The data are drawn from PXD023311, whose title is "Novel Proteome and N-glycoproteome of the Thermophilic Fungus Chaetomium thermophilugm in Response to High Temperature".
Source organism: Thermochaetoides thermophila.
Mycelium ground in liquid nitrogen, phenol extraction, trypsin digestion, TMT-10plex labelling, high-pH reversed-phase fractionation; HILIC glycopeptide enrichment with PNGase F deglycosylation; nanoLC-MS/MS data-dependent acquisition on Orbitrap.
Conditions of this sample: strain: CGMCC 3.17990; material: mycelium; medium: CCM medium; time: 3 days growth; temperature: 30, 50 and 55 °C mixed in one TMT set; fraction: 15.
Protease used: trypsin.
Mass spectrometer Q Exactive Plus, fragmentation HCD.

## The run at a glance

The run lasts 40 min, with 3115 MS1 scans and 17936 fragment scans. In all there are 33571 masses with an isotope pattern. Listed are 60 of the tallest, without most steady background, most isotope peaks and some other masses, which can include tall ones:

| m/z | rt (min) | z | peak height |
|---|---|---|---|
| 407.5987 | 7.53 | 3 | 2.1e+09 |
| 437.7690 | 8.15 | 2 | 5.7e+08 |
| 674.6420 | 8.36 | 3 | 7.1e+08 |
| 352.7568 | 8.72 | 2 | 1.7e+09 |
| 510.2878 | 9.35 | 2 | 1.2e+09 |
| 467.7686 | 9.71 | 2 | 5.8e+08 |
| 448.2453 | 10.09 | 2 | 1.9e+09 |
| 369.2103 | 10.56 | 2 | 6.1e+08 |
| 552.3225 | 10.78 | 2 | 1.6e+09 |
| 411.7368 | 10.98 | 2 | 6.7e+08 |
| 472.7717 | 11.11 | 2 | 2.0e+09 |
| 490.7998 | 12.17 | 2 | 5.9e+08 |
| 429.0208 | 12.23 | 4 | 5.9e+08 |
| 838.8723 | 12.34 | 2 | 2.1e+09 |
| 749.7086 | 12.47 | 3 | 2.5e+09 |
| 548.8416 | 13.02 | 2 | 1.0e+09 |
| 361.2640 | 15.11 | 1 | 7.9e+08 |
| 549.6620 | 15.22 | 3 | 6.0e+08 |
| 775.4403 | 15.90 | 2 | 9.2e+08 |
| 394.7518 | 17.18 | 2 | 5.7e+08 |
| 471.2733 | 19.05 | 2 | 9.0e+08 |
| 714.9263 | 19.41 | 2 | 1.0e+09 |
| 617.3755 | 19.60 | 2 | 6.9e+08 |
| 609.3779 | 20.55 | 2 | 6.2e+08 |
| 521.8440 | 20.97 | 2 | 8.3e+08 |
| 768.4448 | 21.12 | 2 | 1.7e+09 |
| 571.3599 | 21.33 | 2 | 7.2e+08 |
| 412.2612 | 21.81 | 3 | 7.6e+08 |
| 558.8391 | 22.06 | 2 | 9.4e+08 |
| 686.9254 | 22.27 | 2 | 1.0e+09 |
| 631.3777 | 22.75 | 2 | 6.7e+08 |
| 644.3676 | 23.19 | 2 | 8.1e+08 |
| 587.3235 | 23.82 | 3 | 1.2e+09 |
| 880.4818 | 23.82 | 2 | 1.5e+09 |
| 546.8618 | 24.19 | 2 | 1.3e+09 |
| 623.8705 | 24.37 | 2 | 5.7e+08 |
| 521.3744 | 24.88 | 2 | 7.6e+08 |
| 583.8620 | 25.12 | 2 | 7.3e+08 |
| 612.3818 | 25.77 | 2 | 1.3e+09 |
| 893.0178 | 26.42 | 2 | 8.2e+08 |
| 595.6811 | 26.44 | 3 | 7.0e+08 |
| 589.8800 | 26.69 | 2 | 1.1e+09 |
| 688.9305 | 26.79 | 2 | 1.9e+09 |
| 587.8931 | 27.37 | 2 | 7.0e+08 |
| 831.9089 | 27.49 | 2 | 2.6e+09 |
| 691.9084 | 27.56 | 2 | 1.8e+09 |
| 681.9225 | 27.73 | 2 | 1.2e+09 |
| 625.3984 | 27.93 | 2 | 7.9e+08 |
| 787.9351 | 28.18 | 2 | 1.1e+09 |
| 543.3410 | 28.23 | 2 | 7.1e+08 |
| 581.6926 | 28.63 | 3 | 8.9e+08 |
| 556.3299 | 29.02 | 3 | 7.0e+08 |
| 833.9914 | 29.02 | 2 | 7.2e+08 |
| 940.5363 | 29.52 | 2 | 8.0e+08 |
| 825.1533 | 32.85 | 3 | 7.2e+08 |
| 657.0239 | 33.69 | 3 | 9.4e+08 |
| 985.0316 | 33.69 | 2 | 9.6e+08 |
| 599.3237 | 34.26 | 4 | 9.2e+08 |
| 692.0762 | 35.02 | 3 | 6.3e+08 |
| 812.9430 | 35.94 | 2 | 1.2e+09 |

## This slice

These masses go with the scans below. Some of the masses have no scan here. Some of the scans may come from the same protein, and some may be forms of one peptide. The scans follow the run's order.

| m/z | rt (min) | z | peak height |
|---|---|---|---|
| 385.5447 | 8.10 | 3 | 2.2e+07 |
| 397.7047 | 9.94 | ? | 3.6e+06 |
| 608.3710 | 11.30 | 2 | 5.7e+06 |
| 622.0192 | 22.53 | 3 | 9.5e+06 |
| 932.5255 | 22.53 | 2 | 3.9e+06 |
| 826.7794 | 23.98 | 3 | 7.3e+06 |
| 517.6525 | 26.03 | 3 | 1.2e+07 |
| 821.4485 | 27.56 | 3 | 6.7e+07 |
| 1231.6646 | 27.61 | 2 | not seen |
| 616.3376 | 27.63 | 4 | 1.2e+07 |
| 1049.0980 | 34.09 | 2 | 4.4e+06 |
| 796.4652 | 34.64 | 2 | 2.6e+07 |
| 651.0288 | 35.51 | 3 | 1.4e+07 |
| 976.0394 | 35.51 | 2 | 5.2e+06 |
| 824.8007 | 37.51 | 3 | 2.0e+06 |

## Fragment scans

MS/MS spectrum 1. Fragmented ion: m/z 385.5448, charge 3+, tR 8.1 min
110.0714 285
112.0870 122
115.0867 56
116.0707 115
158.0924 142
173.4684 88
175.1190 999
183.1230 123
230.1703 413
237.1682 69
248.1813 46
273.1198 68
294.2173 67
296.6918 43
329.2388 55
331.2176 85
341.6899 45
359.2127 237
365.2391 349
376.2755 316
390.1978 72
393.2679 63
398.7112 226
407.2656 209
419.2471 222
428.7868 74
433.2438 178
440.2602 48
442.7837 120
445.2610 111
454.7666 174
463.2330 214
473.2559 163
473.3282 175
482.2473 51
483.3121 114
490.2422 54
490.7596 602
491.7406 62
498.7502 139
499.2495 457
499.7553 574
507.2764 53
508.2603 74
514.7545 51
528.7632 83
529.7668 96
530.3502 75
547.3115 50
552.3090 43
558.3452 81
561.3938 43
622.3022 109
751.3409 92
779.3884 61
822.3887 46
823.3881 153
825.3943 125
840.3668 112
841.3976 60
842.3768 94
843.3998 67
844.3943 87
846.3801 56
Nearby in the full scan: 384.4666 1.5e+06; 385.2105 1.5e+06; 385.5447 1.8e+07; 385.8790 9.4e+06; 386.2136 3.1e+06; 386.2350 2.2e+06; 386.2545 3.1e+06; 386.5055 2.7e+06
Interpretation: no peptide assigned

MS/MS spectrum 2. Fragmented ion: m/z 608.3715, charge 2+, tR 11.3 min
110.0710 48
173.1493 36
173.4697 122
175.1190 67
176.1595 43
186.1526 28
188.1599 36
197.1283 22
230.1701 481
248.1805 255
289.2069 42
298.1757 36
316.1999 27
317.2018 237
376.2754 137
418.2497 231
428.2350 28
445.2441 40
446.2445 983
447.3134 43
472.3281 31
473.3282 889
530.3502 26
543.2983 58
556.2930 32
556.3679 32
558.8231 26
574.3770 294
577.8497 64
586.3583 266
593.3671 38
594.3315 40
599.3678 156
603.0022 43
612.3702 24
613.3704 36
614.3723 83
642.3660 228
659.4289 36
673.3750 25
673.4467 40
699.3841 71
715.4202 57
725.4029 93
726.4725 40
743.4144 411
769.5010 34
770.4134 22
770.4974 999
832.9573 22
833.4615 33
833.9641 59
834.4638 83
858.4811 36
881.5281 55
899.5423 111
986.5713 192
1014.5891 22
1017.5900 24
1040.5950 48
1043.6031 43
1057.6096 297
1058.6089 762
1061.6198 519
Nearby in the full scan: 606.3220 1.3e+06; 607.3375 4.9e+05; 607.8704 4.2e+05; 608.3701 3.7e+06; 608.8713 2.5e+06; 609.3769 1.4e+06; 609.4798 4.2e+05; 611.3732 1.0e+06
Interpretation: [TMT6plex]-SEPVTPK[TMT6plex]
Probability: 99%
Source protein: D-aminoacyl-tRNA deacylase (CTHT_0046160, G0S9K0, Chaetomium thermophilum)
Peak annotations: {"int(PV)": 197.1283, "cleaved tag": 230.1701, "a1": 289.2069, "int(PVT)": 298.1757, "b1": 317.2018, "y1": 376.2754, "a2": 418.2497, "b2-H2O": 428.2350, "b2": 446.2445, "y2": 473.3282, "b3": 543.2983, "y3-H2O": 556.3679, "y3": 574.3770, "p-H2O^2": 599.3678, "a4": 614.3723, "b4": 642.3660, "y4": 673.4467, "a5": 715.4202, "b5-H2O": 725.4029, "b5": 743.4144, "y5": 770.4974, "y6-H2O": 881.5281, "y6": 899.5423}

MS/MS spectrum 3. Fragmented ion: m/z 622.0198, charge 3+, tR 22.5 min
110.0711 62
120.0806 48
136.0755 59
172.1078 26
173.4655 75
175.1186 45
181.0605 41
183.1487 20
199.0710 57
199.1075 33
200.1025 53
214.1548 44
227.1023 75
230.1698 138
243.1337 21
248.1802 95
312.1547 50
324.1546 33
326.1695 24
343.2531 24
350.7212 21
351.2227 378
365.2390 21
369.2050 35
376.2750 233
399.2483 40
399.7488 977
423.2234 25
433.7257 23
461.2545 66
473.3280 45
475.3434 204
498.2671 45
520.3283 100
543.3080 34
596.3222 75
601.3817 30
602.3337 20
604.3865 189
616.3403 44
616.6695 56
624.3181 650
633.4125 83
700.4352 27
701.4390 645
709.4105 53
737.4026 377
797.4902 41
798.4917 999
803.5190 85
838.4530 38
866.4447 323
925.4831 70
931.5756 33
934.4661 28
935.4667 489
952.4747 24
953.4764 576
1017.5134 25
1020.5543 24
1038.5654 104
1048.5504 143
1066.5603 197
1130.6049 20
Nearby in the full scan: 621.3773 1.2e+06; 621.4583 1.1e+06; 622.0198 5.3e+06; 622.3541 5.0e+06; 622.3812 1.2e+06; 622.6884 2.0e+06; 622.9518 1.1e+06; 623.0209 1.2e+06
Interpretation: [TMT6plex]-SSGYIESLPPEVK[TMT6plex]
Probability: 99%
Source protein: Putative nucleosome assembly protein (CTHT_0028090, G0S7G8, Chaetomium thermophilum)
Peak annotations: {"imm Y": 136.0755, "int(PE-CO)": 199.1075, "int(PE)": 227.1023, "cleaved tag": 230.1698, "int(IE)": 243.1337, "int(PPE)": 324.1546, "int(PEV)": 326.1695, "y4^2": 351.2227, "y1": 376.2750, "y5^2": 399.7488, "int(PPEV)": 423.2234, "b3": 461.2545, "y2": 475.3434, "a4": 596.3222, "y3": 604.3865, "p-NH3^3": 616.3403, "p-NH3^3 13C": 616.6695, "b4": 624.3181, "y4": 701.4390, "a5": 709.4105, "b5": 737.4026, "y5": 798.4917, "a6": 838.4530, "b6": 866.4447, "a7": 925.4831, "b7-H2O": 935.4667, "b7": 953.4764, "a8": 1038.5654, "b8-H2O": 1048.5504, "b8": 1066.5603}

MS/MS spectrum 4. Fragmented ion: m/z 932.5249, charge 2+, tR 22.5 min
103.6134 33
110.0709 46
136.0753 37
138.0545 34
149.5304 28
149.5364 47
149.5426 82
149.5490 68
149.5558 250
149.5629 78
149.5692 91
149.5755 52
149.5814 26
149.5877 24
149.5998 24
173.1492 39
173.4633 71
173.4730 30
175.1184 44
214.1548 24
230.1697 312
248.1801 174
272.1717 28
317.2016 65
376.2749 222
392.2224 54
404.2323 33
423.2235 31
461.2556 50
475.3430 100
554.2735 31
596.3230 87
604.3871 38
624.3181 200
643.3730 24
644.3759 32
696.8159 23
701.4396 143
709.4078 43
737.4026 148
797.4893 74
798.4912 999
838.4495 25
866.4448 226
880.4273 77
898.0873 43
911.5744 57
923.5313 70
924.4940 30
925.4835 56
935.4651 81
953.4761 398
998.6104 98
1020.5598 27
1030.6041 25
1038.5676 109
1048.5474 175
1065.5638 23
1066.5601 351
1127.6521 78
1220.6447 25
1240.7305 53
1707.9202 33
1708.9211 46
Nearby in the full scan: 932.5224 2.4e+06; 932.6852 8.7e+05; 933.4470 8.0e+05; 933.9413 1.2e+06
The same neutral mass as scan 3, at another charge and at about the same time. Shared peaks include that scan's b6, b7, b8, y1, y2, y3, y4 and y5.
Interpretation: [TMT6plex]-SSGYIESLPPEVK[TMT6plex]
Probability: 99%
Source protein: Putative nucleosome assembly protein (CTHT_0028090, G0S7G8, Chaetomium thermophilum)
Peak annotations: {"imm Y": 136.0753, "cleaved tag": 230.1697, "b1": 317.2016, "y1": 376.2749, "b2": 404.2323, "int(PPEV)": 423.2235, "b3": 461.2556, "y2": 475.3430, "a4": 596.3230, "y3": 604.3871, "b4": 624.3181, "y4": 701.4396, "a5": 709.4078, "b5": 737.4026, "y5": 798.4912, "a6": 838.4495, "b6": 866.4448, "y6": 911.5744, "a7": 925.4835, "b7-H2O": 935.4651, "b7": 953.4761, "y7": 998.6104, "a8": 1038.5676, "b8-H2O": 1048.5474, "b8": 1066.5601, "y8": 1127.6521, "y9": 1240.7305}

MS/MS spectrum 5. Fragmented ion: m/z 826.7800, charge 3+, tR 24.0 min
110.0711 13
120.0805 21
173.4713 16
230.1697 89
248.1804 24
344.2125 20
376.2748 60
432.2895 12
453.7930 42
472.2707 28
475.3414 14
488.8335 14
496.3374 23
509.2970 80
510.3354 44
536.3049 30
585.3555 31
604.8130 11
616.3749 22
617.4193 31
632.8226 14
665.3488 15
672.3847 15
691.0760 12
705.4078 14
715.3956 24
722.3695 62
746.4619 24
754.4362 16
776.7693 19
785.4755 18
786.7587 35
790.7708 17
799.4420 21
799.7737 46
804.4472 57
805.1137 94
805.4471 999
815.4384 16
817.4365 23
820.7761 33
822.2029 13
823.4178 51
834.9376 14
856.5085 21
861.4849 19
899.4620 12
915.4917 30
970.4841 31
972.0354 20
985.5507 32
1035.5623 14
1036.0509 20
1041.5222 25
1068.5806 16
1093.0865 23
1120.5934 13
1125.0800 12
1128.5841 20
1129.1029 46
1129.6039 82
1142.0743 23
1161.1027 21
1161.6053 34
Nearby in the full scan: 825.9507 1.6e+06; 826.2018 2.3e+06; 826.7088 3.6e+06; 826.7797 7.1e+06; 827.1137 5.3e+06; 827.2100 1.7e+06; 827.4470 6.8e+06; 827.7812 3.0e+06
Interpretation: [TMT6plex]-NQISLAEM[Oxidation]ITDRDEGALK[TMT6plex]
Probability: 90%
Source protein: Putative nucleosome assembly protein (CTHT_0028090, G0S7G8, Chaetomium thermophilum)
Peak annotations: {"cleaved tag": 230.1697, "b1": 344.2125, "y1": 376.2748, "b2": 472.2707, "y7^2": 509.2970, "b3": 585.3555, "y4": 617.4193, "b4": 672.3847, "y5": 746.4619, "b5": 785.4755, "p-CH4SO^3": 805.4471, "p-H2O^3": 820.7761, "b6": 856.5085, "y6": 861.4849, "b7": 985.5507, "b8-CH4SO": 1068.5806}

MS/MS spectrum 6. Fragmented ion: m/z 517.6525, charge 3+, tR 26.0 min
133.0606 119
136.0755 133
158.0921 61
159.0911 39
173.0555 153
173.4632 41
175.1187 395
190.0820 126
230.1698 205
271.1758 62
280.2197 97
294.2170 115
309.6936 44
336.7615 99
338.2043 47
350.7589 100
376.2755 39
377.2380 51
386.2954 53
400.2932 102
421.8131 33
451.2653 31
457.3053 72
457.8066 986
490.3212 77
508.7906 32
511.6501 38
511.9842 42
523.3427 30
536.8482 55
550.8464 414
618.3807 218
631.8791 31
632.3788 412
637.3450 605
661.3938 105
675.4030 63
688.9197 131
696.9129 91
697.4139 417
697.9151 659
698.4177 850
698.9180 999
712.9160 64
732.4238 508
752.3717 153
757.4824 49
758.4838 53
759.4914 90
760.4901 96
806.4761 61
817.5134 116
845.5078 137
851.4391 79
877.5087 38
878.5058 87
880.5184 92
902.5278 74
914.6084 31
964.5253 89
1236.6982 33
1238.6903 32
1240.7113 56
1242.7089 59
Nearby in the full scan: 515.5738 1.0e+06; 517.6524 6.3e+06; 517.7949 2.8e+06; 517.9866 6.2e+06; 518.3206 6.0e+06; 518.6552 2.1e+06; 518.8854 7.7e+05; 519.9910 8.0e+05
Interpretation: [TMT6plex]-K[TMT6plex]LVDWYLR
Probability: 99%
Source protein: Eukaryotic translation initiation factor 3 subunit L (CTHT_0026930, G0S6U7, Chaetomium thermophilum)
Peak annotations: {"imm Y": 136.0755, "y1-NH3": 158.0921, "imm W": 159.0911, "y1": 175.1187, "cleaved tag": 230.1698, "y2-NH3": 271.1758, "b1^2": 294.2170, "b2^2": 350.7589, "b3^2": 400.2932, "y3": 451.2653, "b4^2": 457.8066, "p-H2O^3": 511.6501, "p-H2O^3 13C": 511.9842, "b5^2": 550.8464, "b6^2": 632.3788, "y4": 637.3450, "b7^2": 688.9197, "y5": 752.3717, "y6": 851.4391, "b4": 914.6084, "y7": 964.5253}

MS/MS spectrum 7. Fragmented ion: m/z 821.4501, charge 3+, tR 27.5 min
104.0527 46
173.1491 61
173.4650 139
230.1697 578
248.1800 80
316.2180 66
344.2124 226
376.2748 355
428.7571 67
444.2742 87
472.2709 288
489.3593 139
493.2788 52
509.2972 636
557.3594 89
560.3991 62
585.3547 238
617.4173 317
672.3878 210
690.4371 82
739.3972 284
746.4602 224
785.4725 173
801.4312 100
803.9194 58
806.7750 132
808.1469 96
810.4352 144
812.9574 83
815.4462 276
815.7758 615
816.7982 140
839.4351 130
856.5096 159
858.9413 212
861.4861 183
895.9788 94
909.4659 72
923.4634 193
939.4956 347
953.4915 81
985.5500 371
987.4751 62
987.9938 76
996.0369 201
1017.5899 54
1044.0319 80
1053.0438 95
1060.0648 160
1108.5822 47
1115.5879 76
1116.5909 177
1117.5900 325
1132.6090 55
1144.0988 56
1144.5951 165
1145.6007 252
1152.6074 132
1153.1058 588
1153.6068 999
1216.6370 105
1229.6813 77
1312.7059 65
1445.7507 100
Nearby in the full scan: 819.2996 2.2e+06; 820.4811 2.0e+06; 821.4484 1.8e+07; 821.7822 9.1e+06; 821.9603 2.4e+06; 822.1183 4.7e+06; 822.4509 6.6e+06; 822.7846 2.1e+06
Relative to scan 5, this peptide measures about 15.99 Da lighter. The peaks in common include scan 5's b5, b6, b7, y1, y4, y5, y6 and y7^2.
Interpretation: [TMT6plex]-NQISLAEMITDRDEGALK[TMT6plex]
Probability: 99%
Source protein: Putative nucleosome assembly protein (CTHT_0028090, G0S7G8, Chaetomium thermophilum)
Peak annotations: {"imm M": 104.0527, "cleaved tag": 230.1697, "a1": 316.2180, "b1": 344.2124, "y1": 376.2748, "a2": 444.2742, "b2": 472.2709, "y2": 489.3593, "y7^2": 509.2972, "a3": 557.3594, "y3": 560.3991, "b3": 585.3547, "y4": 617.4173, "b4": 672.3878, "y11^2": 739.3972, "y5": 746.4602, "b5": 785.4725, "b12^2": 801.4312, "y12^2": 803.9194, "p-H2O^3": 815.4462, "p-NH3^3": 815.7758, "y13^2": 839.4351, "b6": 856.5096, "b13^2": 858.9413, "y6": 861.4861, "y14^2": 895.9788, "b14^2": 923.4634, "y15^2": 939.4956, "b7": 985.5500, "y16^2": 996.0369, "y7": 1017.5899, "b17^2": 1044.0319, "y17^2": 1060.0648, "y8-NH3": 1115.5879, "b8": 1116.5909, "y8": 1132.6090, "y9-NH3": 1216.6370, "b9": 1229.6813, "b10-H2O": 1312.7059, "b11": 1445.7507}

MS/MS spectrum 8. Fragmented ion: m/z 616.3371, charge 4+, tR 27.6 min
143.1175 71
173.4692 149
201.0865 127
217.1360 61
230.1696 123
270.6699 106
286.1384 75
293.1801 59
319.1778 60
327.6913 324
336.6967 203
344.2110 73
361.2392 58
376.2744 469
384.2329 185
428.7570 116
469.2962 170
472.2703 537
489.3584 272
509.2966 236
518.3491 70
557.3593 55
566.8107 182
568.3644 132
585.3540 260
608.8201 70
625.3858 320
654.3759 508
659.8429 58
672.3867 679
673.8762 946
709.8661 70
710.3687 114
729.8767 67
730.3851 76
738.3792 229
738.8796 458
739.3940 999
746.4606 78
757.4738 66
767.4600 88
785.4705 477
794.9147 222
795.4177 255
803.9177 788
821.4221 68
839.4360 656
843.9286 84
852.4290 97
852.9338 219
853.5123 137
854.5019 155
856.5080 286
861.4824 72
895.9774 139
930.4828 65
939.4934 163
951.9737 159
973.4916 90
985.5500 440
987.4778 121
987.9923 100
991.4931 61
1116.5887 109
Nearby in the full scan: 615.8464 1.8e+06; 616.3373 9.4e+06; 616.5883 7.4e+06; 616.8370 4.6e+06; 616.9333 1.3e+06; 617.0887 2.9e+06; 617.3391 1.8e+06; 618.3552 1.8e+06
Same neutral mass as scan 7, in a different charge state and at about the same time. Recurring here: scan 7's y5, y6, y7^2, y11^2, y12^2, y13^2, y14^2 and y15^2.
Interpretation: [TMT6plex]-NQISLAEMITDRDEGALK[TMT6plex]
Probability: 99%
Source protein: Putative nucleosome assembly protein (CTHT_0028090, G0S7G8, Chaetomium thermophilum)
Peak annotations: {"int(AE)": 201.0865, "cleaved tag": 230.1696, "b1": 344.2110, "y1": 376.2744, "b2": 472.2703, "y2": 489.3584, "y7^2": 509.2966, "a3": 557.3593, "y8^2": 566.8107, "b3": 585.3540, "y9-NH3^2": 608.8201, "b4-H2O": 654.3759, "b4": 672.3867, "y10^2": 673.8762, "y11-H2O^2": 730.3851, "y11^2": 739.3940, "y5": 746.4606, "a5": 757.4738, "b5-H2O": 767.4600, "b5": 785.4705, "y12-H2O^2": 794.9147, "y12-H2O^2 13C": 795.4177, "y12^2": 803.9177, "y13^2": 839.4360, "b6": 856.5080, "y6": 861.4824, "y14^2": 895.9774, "y15-H2O^2": 930.4828, "y15^2": 939.4934, "b15^2": 951.9737, "b7": 985.5500, "b8": 1116.5887}

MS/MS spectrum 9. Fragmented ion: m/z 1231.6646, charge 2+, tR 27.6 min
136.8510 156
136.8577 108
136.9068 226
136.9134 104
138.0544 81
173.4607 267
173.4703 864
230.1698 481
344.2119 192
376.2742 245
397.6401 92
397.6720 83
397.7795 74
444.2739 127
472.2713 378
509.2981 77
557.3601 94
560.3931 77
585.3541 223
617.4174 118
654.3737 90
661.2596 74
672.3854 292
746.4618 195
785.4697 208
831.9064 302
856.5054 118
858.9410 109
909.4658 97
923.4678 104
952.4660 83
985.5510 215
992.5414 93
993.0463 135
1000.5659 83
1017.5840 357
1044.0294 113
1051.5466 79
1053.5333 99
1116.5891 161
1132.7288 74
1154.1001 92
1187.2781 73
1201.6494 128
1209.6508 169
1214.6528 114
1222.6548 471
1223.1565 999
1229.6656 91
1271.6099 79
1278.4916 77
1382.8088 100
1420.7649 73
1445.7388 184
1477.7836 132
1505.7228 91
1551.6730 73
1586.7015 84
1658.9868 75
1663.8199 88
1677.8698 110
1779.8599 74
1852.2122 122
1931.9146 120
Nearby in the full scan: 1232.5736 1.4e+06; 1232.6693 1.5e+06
The same neutral mass as scan 8, in a different charge state and at about the same time. Shared peaks include that scan's b3, b4, b5, b6, b7, b8, y1 and y5.
Interpretation: [TMT6plex]-NQISLAEMITDRDEGALK[TMT6plex]
Probability: 99%
Source protein: Putative nucleosome assembly protein (CTHT_0028090, G0S7G8, Chaetomium thermophilum)
Peak annotations: {"cleaved tag": 230.1698, "b1": 344.2119, "y1": 376.2742, "a2": 444.2739, "b2": 472.2713, "a3": 557.3601, "y3": 560.3931, "b3": 585.3541, "y4": 617.4174, "b4-H2O": 654.3737, "b4": 672.3854, "y5": 746.4618, "b5": 785.4697, "b6": 856.5054, "b13^2": 858.9410, "b14^2": 923.4678, "b7": 985.5510, "y7-NH3": 1000.5659, "y7": 1017.5840, "b17^2": 1044.0294, "y17-NH3^2": 1051.5466, "b8": 1116.5891, "p-H2O^2": 1222.6548, "p-NH3^2": 1223.1565, "b9": 1229.6656, "b11": 1445.7388, "y11": 1477.7836, "y13": 1677.8698}

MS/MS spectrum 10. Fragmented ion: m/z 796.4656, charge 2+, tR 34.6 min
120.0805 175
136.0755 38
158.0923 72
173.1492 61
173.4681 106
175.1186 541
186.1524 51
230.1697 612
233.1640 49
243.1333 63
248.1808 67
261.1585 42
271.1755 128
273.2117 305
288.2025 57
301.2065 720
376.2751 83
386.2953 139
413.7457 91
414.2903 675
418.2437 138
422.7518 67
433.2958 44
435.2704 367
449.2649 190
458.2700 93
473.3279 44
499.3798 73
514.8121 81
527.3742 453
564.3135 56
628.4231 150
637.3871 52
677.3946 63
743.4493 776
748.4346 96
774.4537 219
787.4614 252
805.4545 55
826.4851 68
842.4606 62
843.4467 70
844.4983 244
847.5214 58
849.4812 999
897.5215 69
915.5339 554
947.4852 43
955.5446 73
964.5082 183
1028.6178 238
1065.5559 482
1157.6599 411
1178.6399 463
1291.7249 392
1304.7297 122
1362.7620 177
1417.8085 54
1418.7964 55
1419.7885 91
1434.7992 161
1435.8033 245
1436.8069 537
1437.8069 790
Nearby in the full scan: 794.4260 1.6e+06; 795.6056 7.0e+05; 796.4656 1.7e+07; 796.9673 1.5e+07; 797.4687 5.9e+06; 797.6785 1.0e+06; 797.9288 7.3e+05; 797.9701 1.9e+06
Interpretation: [TMT6plex]-ALLTDTALEFLR
Probability: 99%
Source protein: Phosphotransferase (CTHT_0041180, G0SA67, Chaetomium thermophilum)
Peak annotations: {"imm F": 120.0805, "y1-NH3": 158.0923, "y1": 175.1186, "cleaved tag": 230.1697, "int(FL-CO)": 233.1640, "int(LE)": 243.1333, "int(FL)": 261.1585, "y2-NH3": 271.1755, "a1": 273.2117, "y2": 288.2025, "b1": 301.2065, "a2": 386.2953, "b2": 414.2903, "y3-NH3": 418.2437, "y3": 435.2704, "a3": 499.3798, "b3": 527.3742, "y4": 564.3135, "b4": 628.4231, "y5": 677.3946, "b5": 743.4493, "y6": 748.4346, "p-H2O^2": 787.4614, "b6-H2O": 826.4851, "b6": 844.4983, "y7": 849.4812, "b7-H2O": 897.5215, "b7": 915.5339, "y8-NH3": 947.4852, "y8": 964.5082, "b8": 1028.6178, "y9": 1065.5559, "b9": 1157.6599, "y10": 1178.6399, "y11": 1291.7249, "b10": 1304.7297, "b11": 1417.8085}

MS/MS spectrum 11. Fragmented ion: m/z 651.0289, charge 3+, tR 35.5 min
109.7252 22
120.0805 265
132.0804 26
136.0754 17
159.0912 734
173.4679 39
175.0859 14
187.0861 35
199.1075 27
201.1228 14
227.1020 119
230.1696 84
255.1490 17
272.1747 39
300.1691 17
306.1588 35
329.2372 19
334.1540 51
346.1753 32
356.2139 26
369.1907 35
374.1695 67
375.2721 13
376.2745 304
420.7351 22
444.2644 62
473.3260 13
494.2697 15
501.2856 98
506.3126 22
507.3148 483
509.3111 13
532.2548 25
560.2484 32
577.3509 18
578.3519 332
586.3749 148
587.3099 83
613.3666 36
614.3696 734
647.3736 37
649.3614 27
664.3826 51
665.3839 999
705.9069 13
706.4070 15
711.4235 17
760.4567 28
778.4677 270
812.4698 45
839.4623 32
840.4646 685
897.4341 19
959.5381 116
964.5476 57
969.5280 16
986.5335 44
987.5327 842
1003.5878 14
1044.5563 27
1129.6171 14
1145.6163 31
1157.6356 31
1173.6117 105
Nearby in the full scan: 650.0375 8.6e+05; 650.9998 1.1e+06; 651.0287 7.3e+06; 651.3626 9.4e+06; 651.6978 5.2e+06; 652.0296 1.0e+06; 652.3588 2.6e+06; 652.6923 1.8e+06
Interpretation: [TMT6plex]-VN[Deamidated]GIPEFWLSAMK[TMT6plex]
Probability: 99%
Source protein: Putative nucleosome assembly protein (CTHT_0028090, G0S7G8, Chaetomium thermophilum)
Peak annotations: {"imm F": 120.0805, "imm W": 159.0912, "int(PE-CO)": 199.1075, "int(LS)": 201.1228, "int(PE)": 227.1020, "cleaved tag": 230.1696, "int(WL-CO)": 272.1747, "int(WL)": 300.1691, "int(FW-CO)": 306.1588, "b1": 329.2372, "int(FW)": 334.1540, "int(PEF)": 374.1695, "y1": 376.2745, "b2": 444.2644, "b3": 501.2856, "y2": 507.3148, "int(PEFW)": 560.2484, "y3": 578.3519, "a4": 586.3749, "b4": 614.3696, "y4-H2O": 647.3736, "y4": 665.3839, "b5": 711.4235, "y5-H2O": 760.4567, "y5": 778.4677, "a6": 812.4698, "b6": 840.4646, "a7": 959.5381, "y6": 964.5476, "b7-H2O": 969.5280, "b7": 987.5327, "a8": 1145.6163, "b8": 1173.6117}

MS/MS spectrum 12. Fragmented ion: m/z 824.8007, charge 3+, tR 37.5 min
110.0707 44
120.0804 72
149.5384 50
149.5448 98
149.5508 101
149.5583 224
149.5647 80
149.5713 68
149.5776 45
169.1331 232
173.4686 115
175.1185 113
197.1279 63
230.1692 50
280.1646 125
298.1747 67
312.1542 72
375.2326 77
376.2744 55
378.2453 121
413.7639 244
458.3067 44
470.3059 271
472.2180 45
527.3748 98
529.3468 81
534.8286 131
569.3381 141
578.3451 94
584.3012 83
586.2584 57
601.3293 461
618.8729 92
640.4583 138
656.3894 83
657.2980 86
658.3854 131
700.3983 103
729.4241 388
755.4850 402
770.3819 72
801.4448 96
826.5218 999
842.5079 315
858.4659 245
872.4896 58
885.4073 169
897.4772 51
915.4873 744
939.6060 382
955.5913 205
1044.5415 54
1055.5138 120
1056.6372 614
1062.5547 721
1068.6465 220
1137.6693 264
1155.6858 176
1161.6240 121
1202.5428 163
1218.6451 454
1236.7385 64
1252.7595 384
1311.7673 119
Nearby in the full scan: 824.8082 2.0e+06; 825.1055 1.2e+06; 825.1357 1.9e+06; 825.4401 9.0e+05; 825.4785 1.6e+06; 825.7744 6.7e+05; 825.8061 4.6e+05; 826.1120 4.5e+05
Interpretation: [TMT6plex]-LALIDAIESVGVFGGTVPESLR
Probability: 99%
Source protein: Phosphotransferase (CTHT_0041180, G0SA67, Chaetomium thermophilum)
Peak annotations: {"imm F": 120.0804, "int(VP-CO)": 169.1331, "y1": 175.1185, "int(VP)": 197.1279, "cleaved tag": 230.1692, "int(TVP-H2O)": 280.1646, "int(TVP)": 298.1747, "y3": 375.2326, "b3": 527.3748, "y5-NH3": 584.3012, "y5": 601.3293, "b4": 640.4583, "y6": 700.3983, "b5": 755.4850, "y7": 801.4448, "b6": 826.5218, "y8": 858.4659, "y9-H2O": 897.4772, "y9": 915.4873, "b7": 939.6060, "y10-H2O": 1044.5415, "y10": 1062.5547, "b8": 1068.6465, "b9-H2O": 1137.6693, "b9": 1155.6858, "y11": 1161.6240, "y12": 1218.6451, "b10-H2O": 1236.7385, "b11": 1311.7673}

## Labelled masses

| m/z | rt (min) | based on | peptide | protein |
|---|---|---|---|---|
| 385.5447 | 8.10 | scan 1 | unknown | - |
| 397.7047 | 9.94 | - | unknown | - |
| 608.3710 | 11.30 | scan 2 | [TMT6plex]-SEPVTPK[TMT6plex] | D-aminoacyl-tRNA deacylase (G0S9K0) |
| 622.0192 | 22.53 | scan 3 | [TMT6plex]-SSGYIESLPPEVK[TMT6plex] | Putative nucleosome assembly protein (G0S7G8) |
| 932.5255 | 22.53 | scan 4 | [TMT6plex]-SSGYIESLPPEVK[TMT6plex] | Putative nucleosome assembly protein (G0S7G8) |
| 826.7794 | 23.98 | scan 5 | [TMT6plex]-NQISLAEM[Oxidation]ITDRDEGALK[TMT6plex] | Putative nucleosome assembly protein (G0S7G8) |
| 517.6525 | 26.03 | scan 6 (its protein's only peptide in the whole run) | [TMT6plex]-K[TMT6plex]LVDWYLR | Eukaryotic translation initiation factor 3 subunit L (G0S6U7) (rests on one peptide) |
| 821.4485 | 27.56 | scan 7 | [TMT6plex]-NQISLAEMITDRDEGALK[TMT6plex] | Putative nucleosome assembly protein (G0S7G8) |
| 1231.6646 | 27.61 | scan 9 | [TMT6plex]-NQISLAEMITDRDEGALK[TMT6plex] | Putative nucleosome assembly protein (G0S7G8) |
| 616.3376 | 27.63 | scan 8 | [TMT6plex]-NQISLAEMITDRDEGALK[TMT6plex] | Putative nucleosome assembly protein (G0S7G8) |
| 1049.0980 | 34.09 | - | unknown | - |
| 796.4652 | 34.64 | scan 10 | [TMT6plex]-ALLTDTALEFLR | Phosphotransferase (G0SA67) |
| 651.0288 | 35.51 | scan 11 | [TMT6plex]-VN[Deamidated]GIPEFWLSAMK[TMT6plex] | Putative nucleosome assembly protein (G0S7G8) |
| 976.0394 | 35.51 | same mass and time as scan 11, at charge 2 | [TMT6plex]-VN[Deamidated]GIPEFWLSAMK[TMT6plex] | Putative nucleosome assembly protein (G0S7G8) |
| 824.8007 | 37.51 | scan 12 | [TMT6plex]-LALIDAIESVGVFGGTVPESLR | Phosphotransferase (G0SA67) |

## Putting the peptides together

- Scans 3, 4, 5, 7, 8, 9 and 11: 3 peptides of Putative nucleosome assembly protein (CTHT_0028090, G0S7G8, Chaetomium thermophilum). These scans cover residues 75-87 and 177-207 of its 408 residues.
- Scans 10 and 12: 2 peptides of Phosphotransferase (CTHT_0041180, G0SA67, Chaetomium thermophilum). These scans cover residues 51-62 and 356-377 of its 549 residues.